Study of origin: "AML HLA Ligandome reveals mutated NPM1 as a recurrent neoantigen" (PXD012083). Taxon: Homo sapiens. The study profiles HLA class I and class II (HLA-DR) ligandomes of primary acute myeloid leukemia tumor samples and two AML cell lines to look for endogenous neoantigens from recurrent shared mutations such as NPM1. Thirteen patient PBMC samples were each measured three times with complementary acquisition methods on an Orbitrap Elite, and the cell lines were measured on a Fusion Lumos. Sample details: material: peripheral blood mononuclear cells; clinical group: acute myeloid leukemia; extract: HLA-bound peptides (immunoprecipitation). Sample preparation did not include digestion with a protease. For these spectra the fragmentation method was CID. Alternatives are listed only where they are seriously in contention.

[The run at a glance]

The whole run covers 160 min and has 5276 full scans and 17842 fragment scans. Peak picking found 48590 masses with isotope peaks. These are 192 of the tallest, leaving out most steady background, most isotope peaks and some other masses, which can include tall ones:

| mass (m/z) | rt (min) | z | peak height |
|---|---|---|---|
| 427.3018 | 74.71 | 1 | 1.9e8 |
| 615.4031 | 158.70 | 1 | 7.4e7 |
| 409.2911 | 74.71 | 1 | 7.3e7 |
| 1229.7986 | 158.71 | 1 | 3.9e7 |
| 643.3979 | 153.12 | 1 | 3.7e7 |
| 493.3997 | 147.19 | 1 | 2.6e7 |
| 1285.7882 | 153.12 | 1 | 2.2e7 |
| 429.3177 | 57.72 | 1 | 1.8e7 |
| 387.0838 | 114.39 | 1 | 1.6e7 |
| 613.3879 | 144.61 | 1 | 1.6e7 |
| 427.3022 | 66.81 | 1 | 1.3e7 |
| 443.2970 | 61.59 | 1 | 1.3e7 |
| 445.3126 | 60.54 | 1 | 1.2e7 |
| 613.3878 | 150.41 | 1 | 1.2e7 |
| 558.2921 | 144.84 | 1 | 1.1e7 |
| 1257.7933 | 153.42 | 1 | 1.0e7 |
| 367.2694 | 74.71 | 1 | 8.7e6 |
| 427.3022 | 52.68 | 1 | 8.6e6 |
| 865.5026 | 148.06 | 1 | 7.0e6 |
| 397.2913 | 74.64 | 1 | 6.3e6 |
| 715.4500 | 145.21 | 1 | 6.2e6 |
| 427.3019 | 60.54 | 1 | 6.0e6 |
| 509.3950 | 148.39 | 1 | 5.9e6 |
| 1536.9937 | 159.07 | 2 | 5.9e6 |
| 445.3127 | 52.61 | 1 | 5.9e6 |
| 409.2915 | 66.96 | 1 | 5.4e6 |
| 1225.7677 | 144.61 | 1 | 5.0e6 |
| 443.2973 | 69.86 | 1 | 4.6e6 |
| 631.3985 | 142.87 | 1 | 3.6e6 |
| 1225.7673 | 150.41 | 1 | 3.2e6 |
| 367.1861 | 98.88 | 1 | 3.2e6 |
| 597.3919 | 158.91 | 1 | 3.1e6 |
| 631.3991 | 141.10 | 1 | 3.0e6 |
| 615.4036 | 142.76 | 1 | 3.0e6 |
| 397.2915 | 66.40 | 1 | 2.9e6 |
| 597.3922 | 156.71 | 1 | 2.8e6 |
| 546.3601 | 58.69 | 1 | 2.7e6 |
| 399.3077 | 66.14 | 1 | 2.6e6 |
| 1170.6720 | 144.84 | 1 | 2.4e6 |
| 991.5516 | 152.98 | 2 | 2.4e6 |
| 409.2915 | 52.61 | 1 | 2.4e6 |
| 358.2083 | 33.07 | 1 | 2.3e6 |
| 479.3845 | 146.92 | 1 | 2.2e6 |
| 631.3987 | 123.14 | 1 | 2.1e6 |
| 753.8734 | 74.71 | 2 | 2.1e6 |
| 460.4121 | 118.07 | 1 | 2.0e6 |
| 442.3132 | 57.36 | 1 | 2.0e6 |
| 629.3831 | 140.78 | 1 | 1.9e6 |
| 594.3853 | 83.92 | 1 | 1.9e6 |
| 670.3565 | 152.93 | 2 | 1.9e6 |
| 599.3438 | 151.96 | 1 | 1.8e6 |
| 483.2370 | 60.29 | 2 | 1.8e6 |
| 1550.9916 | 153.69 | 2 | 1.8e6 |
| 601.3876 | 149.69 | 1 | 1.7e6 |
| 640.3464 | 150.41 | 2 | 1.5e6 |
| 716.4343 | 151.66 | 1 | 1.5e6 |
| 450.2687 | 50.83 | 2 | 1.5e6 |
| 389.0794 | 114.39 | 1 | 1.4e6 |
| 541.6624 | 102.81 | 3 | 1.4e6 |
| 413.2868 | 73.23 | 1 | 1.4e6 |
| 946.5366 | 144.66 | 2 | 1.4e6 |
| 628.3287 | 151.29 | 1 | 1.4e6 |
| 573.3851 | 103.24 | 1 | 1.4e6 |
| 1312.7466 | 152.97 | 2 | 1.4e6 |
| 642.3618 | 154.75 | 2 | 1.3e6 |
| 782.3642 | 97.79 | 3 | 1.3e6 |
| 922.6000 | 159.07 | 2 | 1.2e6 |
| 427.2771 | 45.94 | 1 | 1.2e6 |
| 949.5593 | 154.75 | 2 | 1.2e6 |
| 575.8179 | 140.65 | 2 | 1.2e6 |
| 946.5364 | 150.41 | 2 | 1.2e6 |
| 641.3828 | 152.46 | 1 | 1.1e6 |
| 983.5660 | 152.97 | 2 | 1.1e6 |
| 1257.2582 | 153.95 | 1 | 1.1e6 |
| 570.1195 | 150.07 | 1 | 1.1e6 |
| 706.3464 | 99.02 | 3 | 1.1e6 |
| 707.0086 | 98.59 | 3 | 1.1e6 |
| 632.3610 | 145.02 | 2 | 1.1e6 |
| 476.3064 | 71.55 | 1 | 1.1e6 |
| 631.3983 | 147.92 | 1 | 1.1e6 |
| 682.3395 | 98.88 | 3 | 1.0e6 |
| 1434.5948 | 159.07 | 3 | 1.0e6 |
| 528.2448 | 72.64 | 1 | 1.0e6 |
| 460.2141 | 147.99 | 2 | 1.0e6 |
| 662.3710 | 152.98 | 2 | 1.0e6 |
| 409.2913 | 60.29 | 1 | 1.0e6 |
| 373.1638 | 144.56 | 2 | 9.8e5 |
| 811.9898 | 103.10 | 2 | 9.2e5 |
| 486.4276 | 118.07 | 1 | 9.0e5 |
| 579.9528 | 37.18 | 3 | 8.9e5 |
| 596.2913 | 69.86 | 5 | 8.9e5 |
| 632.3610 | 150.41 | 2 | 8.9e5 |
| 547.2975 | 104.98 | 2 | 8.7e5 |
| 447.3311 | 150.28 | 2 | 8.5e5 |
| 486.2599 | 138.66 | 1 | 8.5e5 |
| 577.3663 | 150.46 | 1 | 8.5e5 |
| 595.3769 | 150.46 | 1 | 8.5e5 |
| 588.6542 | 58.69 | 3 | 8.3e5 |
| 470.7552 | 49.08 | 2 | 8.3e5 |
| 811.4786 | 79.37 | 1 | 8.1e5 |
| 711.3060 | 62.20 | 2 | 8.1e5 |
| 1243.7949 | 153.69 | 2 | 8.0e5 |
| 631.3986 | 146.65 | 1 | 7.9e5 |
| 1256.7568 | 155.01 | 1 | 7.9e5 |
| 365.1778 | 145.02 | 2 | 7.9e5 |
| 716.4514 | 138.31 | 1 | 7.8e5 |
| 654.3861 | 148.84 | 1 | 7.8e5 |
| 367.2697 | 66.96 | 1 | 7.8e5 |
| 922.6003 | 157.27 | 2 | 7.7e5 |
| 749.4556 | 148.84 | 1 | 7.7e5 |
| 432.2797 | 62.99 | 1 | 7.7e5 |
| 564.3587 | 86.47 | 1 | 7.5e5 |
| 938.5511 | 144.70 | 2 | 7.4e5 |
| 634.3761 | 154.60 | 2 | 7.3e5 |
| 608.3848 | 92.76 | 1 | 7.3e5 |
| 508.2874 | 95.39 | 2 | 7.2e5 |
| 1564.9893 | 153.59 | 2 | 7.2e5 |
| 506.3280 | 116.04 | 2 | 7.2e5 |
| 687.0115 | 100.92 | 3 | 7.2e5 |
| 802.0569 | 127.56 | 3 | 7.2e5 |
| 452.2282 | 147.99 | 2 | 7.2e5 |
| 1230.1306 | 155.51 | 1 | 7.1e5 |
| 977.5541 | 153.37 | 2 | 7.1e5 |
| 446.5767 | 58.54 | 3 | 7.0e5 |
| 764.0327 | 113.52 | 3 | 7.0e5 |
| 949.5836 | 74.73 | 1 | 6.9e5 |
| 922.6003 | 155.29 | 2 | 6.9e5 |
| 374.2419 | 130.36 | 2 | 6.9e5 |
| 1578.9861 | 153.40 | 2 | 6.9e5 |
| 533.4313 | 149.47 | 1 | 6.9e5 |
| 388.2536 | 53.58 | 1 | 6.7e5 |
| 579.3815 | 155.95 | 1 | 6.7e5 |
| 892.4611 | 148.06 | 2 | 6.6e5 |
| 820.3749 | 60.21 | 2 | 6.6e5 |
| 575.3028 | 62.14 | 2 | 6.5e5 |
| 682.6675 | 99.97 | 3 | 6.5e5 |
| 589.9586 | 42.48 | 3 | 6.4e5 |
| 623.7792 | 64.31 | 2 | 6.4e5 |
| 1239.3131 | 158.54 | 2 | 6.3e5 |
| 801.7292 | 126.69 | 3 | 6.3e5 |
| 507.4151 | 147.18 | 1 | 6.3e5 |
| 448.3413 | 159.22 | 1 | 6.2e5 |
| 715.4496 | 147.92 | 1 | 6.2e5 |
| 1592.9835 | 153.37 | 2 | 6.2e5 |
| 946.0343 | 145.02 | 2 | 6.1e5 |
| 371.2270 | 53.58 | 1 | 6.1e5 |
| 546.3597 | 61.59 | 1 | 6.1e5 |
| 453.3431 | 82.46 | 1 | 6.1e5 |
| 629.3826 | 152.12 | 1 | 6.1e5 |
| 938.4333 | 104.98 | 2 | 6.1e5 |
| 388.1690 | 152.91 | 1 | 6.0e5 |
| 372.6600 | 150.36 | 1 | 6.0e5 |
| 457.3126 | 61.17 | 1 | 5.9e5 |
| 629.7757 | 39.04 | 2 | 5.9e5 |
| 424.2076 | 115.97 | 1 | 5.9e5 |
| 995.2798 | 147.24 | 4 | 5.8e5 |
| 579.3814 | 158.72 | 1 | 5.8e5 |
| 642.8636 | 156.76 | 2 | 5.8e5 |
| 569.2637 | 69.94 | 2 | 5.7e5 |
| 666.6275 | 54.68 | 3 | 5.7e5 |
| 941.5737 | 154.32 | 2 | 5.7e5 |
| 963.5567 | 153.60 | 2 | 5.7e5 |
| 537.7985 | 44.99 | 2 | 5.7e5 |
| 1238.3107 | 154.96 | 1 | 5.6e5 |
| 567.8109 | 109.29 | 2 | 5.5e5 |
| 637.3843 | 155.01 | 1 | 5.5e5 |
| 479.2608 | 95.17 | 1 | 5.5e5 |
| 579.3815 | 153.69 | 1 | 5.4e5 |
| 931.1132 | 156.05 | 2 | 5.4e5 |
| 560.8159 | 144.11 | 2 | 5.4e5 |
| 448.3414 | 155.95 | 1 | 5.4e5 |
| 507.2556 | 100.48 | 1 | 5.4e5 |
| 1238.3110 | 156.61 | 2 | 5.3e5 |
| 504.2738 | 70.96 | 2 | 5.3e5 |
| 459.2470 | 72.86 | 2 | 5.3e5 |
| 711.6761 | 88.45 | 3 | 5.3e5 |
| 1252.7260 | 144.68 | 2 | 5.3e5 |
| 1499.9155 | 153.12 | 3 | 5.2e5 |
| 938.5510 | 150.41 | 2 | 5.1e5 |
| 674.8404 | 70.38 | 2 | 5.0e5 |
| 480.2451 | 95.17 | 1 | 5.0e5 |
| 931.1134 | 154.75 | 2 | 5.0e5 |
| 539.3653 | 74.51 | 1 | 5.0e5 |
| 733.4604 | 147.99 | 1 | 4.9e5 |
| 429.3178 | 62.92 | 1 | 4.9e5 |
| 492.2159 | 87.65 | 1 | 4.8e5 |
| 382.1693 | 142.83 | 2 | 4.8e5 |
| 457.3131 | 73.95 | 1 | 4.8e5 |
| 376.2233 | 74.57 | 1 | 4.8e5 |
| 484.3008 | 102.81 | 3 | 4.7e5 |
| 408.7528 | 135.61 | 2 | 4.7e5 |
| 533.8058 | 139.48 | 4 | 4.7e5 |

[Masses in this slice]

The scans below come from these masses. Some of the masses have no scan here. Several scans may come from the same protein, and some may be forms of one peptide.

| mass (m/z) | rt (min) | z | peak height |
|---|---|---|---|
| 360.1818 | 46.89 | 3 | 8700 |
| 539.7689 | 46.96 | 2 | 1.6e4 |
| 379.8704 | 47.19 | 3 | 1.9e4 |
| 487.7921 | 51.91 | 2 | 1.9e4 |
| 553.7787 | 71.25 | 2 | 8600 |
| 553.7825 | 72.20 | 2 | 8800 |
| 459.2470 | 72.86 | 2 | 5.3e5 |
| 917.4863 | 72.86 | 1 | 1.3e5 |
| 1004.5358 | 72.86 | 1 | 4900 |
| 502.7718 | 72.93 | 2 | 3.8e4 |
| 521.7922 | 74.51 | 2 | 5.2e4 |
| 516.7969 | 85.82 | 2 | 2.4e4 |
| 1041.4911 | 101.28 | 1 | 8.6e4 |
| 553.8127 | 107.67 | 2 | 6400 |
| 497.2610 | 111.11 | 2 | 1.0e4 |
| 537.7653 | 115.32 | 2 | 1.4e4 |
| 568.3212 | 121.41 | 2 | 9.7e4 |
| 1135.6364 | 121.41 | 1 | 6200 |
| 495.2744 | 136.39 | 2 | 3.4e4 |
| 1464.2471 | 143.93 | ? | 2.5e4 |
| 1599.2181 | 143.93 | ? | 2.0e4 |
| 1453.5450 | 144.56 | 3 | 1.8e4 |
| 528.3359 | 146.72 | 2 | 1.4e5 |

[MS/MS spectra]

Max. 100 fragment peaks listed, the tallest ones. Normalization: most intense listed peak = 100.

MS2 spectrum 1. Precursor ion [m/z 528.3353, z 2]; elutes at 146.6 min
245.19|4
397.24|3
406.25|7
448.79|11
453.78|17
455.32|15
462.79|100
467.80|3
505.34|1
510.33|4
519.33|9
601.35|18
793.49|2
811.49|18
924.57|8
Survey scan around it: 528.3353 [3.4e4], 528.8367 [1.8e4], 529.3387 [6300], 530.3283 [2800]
Proposed peptide: MRLSLPLLL
ID confidence: 90%
Source protein: Marginal zone B- and B1-cell-specific protein (MZB1, Q8WU39)
Marked peaks: y2 at 245.19, b7-H2O++ at 397.24, b7++ at 406.25, b8-H2O++ at 453.78, y4 at 455.32, b8++ at 462.79, precursor-H2O++ at 519.33, b5 at 601.35, b7 at 811.49, b8 at 924.57

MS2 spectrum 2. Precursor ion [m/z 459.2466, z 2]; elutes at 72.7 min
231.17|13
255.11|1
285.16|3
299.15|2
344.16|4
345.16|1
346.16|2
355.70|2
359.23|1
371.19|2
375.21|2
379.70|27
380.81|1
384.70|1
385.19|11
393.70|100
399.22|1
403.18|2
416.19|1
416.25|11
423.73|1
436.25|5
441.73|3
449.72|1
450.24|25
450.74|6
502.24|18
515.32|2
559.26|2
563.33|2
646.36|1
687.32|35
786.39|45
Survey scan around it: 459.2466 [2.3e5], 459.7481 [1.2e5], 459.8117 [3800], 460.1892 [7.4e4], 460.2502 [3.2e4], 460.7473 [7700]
Proposed peptide: DRMVGQVL
ID confidence: 99%
Source protein: Eukaryotic translation initiation factor 2 subunit 3 (EIF2S3, P41091)
Marked peaks: y2 at 231.17, b2-NH3 at 255.11, internal VGQ at 285.16, b6++ at 344.16, y3 at 359.23, b7-H2O++ at 384.70, b7-NH3++ at 385.19, b7++ at 393.70, y4-NH3 at 399.22, b3 at 403.18, internal MVGQ at 416.19, y4 at 416.25, precursor-H2O++ at 450.24, precursor-NH3++ at 450.74, b4 at 502.24, y5 at 515.32, b5 at 559.26, y6 at 646.36, b6 at 687.32, b7 at 786.39

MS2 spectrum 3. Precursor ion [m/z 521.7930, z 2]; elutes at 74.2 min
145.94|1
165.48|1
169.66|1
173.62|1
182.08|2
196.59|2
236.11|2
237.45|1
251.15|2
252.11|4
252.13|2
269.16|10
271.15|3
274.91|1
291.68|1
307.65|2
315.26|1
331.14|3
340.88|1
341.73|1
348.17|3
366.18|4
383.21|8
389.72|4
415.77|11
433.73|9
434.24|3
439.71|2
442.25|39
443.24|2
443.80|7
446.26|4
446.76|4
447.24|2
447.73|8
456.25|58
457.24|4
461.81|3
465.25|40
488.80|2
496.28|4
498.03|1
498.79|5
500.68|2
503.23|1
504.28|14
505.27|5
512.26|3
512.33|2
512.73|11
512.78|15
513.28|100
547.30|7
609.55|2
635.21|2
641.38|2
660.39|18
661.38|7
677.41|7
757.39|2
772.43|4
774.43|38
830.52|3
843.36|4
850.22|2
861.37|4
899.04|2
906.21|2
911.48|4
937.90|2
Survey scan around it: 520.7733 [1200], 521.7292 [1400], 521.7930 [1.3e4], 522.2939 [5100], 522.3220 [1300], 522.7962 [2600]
Proposed peptide: NRYLINHL
ID confidence: 99%
Source protein: Polynucleotide 5'-hydroxyl-kinase NOL9 (NOL9, Q5SY16)
Marked peaks: y2-H2O at 251.15, internal NH at 252.11, y2 at 269.16, b2 at 271.15, y3-NH3 at 366.18, y3 at 383.21, b7-H2O++ at 447.24, b7-NH3++ at 447.73, b7++ at 456.25, y4 at 496.28, precursor-H2O++ at 512.78, precursor-NH3++ at 513.28, b4 at 547.30, b5 at 660.39, b6-NH3 at 757.39, y6 at 772.43, b6 at 774.43, b7 at 911.48

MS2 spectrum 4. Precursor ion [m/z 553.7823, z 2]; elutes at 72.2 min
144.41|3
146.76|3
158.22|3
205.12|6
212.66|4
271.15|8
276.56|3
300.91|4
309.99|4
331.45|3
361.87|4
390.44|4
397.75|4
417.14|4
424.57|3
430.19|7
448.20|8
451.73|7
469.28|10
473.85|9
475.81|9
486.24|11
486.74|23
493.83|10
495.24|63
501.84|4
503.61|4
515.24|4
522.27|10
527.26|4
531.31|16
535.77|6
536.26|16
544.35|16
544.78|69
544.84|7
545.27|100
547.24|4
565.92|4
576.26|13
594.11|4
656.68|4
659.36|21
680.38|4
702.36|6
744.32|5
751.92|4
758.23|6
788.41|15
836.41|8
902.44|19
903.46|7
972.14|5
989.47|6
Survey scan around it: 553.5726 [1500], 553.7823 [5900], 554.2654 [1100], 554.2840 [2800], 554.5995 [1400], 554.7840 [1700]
Proposed peptide: NRLFQENSV
ID confidence: 99%
Source protein: Renin receptor (ATP6AP2, O75787)
Marked peaks: y2 at 205.12, b2 at 271.15, y4-H2O at 430.19, y4 at 448.20, b7++ at 451.73, b8-H2O++ at 486.24, b8-NH3++ at 486.74, b8++ at 495.24, b4 at 531.31, precursor-H2O++ at 544.78, precursor-NH3++ at 545.27, y5 at 576.26, b5 at 659.36, b6 at 788.41, y7 at 836.41, b7 at 902.44, b8 at 989.47

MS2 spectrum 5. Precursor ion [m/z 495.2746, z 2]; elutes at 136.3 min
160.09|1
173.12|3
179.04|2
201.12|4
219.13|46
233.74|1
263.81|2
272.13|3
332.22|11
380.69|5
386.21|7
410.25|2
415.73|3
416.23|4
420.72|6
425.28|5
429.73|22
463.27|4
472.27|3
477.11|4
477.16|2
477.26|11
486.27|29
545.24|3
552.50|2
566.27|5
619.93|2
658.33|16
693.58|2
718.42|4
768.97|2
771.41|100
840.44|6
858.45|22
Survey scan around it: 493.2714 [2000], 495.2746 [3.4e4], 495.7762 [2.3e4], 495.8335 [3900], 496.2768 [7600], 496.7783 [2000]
Proposed peptide: DRWSLISL
ID confidence: 99%
Source protein: Terminal nucleotidyltransferase 5A (TENT5A, Q96IP4) (or a close relative)
Marked peaks: y2 at 219.13, b2 at 272.13, y3 at 332.22, b6++ at 386.21, b7-H2O++ at 420.72, b7++ at 429.73, precursor-H2O++ at 486.27, b4 at 545.24, b5 at 658.33, y6 at 718.42, b6 at 771.41, b7-H2O at 840.44, b7 at 858.45

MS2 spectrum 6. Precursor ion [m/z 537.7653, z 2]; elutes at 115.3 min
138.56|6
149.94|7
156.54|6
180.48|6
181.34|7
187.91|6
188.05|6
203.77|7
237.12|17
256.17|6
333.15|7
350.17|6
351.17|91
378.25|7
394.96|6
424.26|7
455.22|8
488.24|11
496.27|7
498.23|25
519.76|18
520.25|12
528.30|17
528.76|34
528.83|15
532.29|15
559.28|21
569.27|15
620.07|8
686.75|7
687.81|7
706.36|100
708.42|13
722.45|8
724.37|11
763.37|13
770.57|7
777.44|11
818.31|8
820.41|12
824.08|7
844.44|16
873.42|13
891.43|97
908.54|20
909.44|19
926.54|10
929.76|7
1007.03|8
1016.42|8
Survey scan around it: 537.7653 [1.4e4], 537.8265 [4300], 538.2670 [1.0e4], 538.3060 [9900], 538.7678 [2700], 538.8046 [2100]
Proposed peptide: ETFKAFGGAF
ID confidence: 99%
Source protein: FYVE, RhoGEF and PH domain-containing protein 3 (FGD3, Q5JSP0)
Marked peaks: y2 at 237.12, a3 at 350.17, y4 at 351.17, b9++ at 455.22, b4-H2O at 488.24, y5 at 498.23, precursor-H2O++ at 528.76, b5-H2O at 559.28, y6 at 569.27, b6-H2O at 706.36, b6 at 724.37, b7-H2O at 763.37, b8-H2O at 820.41, y8 at 844.44, b9-H2O at 891.43, b9 at 909.44

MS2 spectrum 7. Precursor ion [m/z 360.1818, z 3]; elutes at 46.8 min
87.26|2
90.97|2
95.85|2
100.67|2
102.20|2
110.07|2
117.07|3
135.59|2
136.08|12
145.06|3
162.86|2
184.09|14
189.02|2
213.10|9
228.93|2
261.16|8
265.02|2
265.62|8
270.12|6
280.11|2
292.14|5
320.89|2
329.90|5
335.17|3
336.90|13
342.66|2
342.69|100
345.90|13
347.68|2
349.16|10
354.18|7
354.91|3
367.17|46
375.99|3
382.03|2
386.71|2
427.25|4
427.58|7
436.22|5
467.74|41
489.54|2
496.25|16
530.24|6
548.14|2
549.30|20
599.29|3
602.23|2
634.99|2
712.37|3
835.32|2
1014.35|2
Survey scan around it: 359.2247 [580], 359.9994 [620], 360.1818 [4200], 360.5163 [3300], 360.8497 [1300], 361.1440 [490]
Proposed peptide: SGYKIYPGHG
ID confidence: 99%
Source protein: Large ribosomal subunit protein eL24 (RPL24, P83731)
Marked peaks: immonium H at 110.07, a2 at 117.07, immonium Y at 136.08, b2 at 145.06, y4++ at 184.09, y2 at 213.10, y5++ at 265.62, y3 at 270.12, internal PGH at 292.14, b6-H2O++ at 347.68, y4-H2O at 349.16, precursor-H2O+++ at 354.18, y4 at 367.17, b4 at 436.22, y8++ at 467.74, y9++ at 496.25, y5 at 530.24, b5 at 549.30, b6 at 712.37

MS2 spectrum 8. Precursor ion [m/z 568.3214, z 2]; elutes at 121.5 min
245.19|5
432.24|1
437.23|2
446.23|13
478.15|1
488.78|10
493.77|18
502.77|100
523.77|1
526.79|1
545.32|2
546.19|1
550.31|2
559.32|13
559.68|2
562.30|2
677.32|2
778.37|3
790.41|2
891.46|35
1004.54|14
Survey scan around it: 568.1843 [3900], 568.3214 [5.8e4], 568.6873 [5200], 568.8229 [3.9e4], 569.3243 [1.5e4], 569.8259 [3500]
Proposed peptide: LRYEDTLLL
ID confidence: 99%
Source protein: Thioredoxin-interacting protein (TXNIP, Q9H3M7)
Marked peaks: y2 at 245.19, b7-H2O++ at 437.23, b7++ at 446.23, b8-H2O++ at 493.77, b8++ at 502.77, precursor-H2O++ at 559.32, b4 at 562.30, b5 at 677.32, b6 at 778.37, b7 at 891.46, b8 at 1004.54

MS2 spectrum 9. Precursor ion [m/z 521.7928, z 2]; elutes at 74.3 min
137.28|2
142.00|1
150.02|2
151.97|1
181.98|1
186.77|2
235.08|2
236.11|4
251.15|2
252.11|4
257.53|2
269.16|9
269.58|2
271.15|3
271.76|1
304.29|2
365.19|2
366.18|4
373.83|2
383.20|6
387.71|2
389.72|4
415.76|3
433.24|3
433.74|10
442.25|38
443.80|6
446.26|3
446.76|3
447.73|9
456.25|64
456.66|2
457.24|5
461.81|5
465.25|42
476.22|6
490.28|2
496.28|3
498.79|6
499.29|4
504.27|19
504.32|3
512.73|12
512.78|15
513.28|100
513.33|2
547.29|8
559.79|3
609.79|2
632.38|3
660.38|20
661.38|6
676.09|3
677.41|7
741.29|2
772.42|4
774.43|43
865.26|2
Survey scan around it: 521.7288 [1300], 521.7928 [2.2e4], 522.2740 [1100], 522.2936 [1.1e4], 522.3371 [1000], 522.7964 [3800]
Same precursor as scan 3 and at about the same time. Recurring here: scan 3's b4, b5, b6, b7++, y2, y3, y4 and y6.
Proposed peptide: NRYLINHL
ID confidence: 99%
Source protein: Polynucleotide 5'-hydroxyl-kinase NOL9 (NOL9, Q5SY16)
Marked peaks: y2-H2O at 251.15, internal NH at 252.11, y2 at 269.16, b2 at 271.15, y3-H2O at 365.19, y3-NH3 at 366.18, y3 at 383.20, b6++ at 387.71, b7-NH3++ at 447.73, b7++ at 456.25, y4 at 496.28, precursor-H2O++ at 512.78, precursor-NH3++ at 513.28, b4 at 547.29, a5 at 632.38, b5 at 660.38, y6 at 772.42, b6 at 774.43

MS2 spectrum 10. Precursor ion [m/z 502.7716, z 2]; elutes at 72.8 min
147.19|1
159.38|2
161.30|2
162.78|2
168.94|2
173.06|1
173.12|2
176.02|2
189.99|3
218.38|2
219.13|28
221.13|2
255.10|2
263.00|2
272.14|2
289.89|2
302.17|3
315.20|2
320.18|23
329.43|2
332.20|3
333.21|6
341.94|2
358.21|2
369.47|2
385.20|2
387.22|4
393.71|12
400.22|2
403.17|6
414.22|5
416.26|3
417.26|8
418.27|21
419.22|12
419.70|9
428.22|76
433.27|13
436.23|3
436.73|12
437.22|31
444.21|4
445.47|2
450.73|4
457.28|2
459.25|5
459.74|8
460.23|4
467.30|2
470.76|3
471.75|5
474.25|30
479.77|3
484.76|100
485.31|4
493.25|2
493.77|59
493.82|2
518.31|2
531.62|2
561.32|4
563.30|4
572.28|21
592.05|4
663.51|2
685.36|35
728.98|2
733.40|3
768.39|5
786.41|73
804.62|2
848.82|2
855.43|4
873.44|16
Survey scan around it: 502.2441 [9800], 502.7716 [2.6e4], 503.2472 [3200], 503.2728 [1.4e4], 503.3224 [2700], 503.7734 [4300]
Proposed peptide: DRTAQLTSL
ID confidence: 99%
Source protein: Myotubularin (MTM1, Q13496) (or a close relative)
Marked peaks: y2 at 219.13, b2-NH3 at 255.10, b2 at 272.14, y3-H2O at 302.17, y3 at 320.18, b7-NH3++ at 385.20, b7++ at 393.71, b8-H2O++ at 428.22, y4 at 433.27, b8++ at 437.22, b4 at 444.21, precursor-H2O++ at 493.77, y5 at 561.32, b5 at 572.28, b6 at 685.36, y7 at 733.40, b7-H2O at 768.39, b7 at 786.41, b8-H2O at 855.43, b8 at 873.44

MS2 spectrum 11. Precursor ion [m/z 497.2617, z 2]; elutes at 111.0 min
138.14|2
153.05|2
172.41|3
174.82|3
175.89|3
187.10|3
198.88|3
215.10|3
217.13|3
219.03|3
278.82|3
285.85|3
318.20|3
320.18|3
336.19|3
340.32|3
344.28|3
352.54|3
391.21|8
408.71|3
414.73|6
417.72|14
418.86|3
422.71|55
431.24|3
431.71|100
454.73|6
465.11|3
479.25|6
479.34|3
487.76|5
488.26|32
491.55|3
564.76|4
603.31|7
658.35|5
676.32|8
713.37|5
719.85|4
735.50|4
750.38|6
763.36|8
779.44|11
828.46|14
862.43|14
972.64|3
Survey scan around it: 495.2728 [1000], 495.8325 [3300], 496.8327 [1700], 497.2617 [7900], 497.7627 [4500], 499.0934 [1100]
Proposed peptide: SRFPGMSVL
ID confidence: 99%
Source protein: Protein FAM124B (FAM124B, Q9H5Z6)
Marked peaks: y3 at 318.20, b3 at 391.21, b8-H2O++ at 422.71, y4-H2O at 431.24, b8++ at 431.71, b4 at 488.26, y6 at 603.31, b6 at 676.32, y7 at 750.38, b7 at 763.36, b8 at 862.43

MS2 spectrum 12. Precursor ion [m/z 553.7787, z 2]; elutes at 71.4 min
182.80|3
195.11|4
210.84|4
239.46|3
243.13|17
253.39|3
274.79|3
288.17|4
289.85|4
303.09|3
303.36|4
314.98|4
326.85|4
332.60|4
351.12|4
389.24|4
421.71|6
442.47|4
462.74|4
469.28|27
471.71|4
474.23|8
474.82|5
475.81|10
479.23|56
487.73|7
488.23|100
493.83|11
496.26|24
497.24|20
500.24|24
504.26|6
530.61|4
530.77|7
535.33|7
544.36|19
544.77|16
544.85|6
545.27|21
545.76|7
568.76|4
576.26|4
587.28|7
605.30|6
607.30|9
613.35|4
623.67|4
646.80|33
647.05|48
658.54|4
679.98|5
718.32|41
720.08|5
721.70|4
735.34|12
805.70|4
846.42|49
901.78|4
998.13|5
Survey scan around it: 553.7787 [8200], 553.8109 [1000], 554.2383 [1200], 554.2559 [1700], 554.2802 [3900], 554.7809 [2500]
Proposed peptide: DRLDSMKEL
ID confidence: 99%
Source protein: PAX3- and PAX7-binding protein 1 (PAXBP1, Q9Y5B6)
Marked peaks: y2-H2O at 243.13, y3 at 389.24, b8-H2O++ at 479.23, b8++ at 488.23, y8++ at 496.26, b4 at 500.24, precursor-H2O++ at 544.77, precursor-NH3++ at 545.27, b5 at 587.28, y5 at 607.30, b6 at 718.32, b7 at 846.42

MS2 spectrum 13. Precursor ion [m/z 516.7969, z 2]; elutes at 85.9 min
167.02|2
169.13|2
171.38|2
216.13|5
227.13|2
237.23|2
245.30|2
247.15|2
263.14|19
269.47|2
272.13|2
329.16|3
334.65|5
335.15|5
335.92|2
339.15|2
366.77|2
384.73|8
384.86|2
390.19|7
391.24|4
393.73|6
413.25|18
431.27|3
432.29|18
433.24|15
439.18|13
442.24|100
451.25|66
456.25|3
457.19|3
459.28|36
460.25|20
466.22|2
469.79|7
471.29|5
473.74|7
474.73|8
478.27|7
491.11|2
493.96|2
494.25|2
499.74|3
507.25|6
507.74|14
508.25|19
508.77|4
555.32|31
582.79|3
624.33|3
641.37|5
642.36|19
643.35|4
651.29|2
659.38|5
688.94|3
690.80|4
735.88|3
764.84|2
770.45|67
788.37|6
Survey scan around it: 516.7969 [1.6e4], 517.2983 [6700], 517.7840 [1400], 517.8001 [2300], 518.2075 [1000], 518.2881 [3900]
Proposed peptide: DRLAVSKML
ID confidence: 99%
Source protein: Coatomer subunit gamma-2 (COPG2, Q9UBF2)
Marked peaks: y2 at 263.14, b2 at 272.13, y3 at 391.24, b8-H2O++ at 442.24, b8++ at 451.25, b4 at 456.25, y8++ at 459.28, y4-H2O at 460.25, y4 at 478.27, b5 at 555.32, b6 at 642.36, b7 at 770.45

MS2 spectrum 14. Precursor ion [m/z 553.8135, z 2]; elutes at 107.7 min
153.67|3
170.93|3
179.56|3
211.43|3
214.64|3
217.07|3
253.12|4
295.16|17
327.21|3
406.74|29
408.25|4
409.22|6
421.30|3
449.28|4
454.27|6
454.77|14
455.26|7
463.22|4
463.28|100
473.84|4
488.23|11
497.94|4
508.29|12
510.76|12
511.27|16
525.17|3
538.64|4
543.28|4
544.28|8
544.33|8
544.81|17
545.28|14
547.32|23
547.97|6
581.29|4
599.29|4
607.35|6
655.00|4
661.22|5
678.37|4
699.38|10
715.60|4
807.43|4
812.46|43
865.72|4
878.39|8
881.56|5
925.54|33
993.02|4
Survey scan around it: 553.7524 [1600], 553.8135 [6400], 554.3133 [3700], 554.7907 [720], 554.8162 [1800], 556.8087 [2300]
Proposed peptide: VDEKARLIY
ID confidence: 35%
Other candidates: KTPSERLLY (25%); RVDQSLLLY (20%); another sequence or form (20%)
Marked peaks under the best match: y2 at 295.16, b7++ at 406.74, y3 at 408.25, b8-H2O++ at 454.27, b8-NH3++ at 454.77, b8++ at 463.28, b5 at 543.28, precursor-H2O++ at 544.81, y4-NH3 at 547.32, b6 at 699.38, b7 at 812.46, b8 at 925.54

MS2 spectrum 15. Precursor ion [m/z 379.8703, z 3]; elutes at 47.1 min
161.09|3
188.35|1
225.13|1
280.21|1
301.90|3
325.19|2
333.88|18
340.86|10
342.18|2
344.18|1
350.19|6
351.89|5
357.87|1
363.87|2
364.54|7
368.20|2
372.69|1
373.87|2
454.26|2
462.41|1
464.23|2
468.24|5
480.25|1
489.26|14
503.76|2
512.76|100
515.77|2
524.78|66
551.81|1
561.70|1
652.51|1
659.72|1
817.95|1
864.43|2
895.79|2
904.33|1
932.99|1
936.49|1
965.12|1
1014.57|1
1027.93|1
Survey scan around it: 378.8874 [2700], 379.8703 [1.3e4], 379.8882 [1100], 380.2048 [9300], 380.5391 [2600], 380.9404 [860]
Proposed peptide: IPKDYKTMAA
ID confidence: 99%
Source protein: cAMP-dependent protein kinase type I-alpha regulatory subunit (PRKAR1A, P10644)
Marked peaks: y2 at 161.09, precursor-H2O+++ at 373.87, b4 at 454.26, y8++ at 464.23, b8-H2O++ at 480.25, b8++ at 489.26, y9-H2O++ at 503.76, y9++ at 512.76, b9-H2O++ at 515.77, b9++ at 524.78

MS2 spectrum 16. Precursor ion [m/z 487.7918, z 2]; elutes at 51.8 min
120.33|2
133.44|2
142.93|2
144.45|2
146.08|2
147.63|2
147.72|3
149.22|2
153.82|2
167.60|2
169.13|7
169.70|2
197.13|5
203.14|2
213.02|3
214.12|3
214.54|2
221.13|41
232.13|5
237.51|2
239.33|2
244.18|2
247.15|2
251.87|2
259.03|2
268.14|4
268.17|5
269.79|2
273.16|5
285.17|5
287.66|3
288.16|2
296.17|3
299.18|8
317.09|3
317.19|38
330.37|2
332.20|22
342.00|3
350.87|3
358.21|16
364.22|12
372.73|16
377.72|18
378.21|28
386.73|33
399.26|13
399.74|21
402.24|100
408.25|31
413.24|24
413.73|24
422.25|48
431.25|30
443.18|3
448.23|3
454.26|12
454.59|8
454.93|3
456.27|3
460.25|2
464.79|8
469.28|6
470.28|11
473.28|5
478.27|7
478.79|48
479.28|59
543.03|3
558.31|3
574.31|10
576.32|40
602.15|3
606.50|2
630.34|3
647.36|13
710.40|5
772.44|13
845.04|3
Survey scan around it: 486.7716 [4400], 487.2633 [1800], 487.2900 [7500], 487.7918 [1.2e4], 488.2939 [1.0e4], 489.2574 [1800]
Proposed peptide: QRYKPVAL
ID confidence: 90%
Source protein: Zinc phosphodiesterase ELAC protein 1 (ELAC1, Q9H777)
Marked peaks: internal PV-CO at 169.13, internal PV at 197.13, y2 at 203.14, b2-NH3 at 268.14, internal PVA at 268.17, b2 at 285.17, b6-H2O++ at 377.72, b6-NH3++ at 378.21, b6++ at 386.73, y4 at 399.26, b7-H2O++ at 413.24, b7-NH3++ at 413.73, b7++ at 422.25, b3 at 448.23, precursor-H2O++ at 478.79, precursor-NH3++ at 479.28, b4-H2O at 558.31, b4 at 576.32, b6 at 772.44

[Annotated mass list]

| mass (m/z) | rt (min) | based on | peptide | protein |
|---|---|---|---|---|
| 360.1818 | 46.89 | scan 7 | SGYKIYPGHG | RPL24 |
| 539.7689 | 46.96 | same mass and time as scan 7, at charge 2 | SGYKIYPGHG | RPL24 |
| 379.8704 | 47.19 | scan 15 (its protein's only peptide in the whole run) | IPKDYKTMAA | PRKAR1A (rests on one peptide) |
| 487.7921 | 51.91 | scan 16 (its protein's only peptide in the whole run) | QRYKPVAL | ELAC1 (rests on one peptide) |
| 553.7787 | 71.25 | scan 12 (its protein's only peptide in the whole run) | DRLDSMKEL | PAXBP1 (rests on one peptide) |
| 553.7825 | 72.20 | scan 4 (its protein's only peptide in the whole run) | NRLFQENSV | ATP6AP2 (rests on one peptide) |
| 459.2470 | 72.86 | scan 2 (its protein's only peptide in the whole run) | DRMVGQVL | EIF2S3 (rests on one peptide) |
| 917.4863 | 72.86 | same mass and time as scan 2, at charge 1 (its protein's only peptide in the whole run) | DRMVGQVL | EIF2S3 (rests on one peptide) |
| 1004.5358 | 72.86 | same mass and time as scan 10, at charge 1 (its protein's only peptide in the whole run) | DRTAQLTSL | MTM1 (or a close relative) (rests on one peptide) |
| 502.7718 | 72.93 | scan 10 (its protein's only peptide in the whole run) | DRTAQLTSL | MTM1 (or a close relative) (rests on one peptide) |
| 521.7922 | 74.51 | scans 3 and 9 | NRYLINHL | NOL9 |
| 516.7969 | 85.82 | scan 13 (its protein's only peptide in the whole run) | DRLAVSKML | COPG2 (rests on one peptide) |
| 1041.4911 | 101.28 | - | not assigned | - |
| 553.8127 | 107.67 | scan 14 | VDEKARLIY (only a guess) | - |
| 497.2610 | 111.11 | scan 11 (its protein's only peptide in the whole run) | SRFPGMSVL | FAM124B (rests on one peptide) |
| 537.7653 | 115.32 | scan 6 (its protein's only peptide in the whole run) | ETFKAFGGAF | FGD3 (rests on one peptide) |
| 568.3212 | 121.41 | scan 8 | LRYEDTLLL | TXNIP |
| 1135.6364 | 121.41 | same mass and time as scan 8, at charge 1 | LRYEDTLLL | TXNIP |
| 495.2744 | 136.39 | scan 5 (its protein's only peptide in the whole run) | DRWSLISL | TENT5A (or a close relative) (rests on one peptide) |
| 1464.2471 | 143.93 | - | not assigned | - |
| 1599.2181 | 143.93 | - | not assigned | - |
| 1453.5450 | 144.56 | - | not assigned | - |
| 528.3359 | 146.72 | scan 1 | MRLSLPLLL | MZB1 |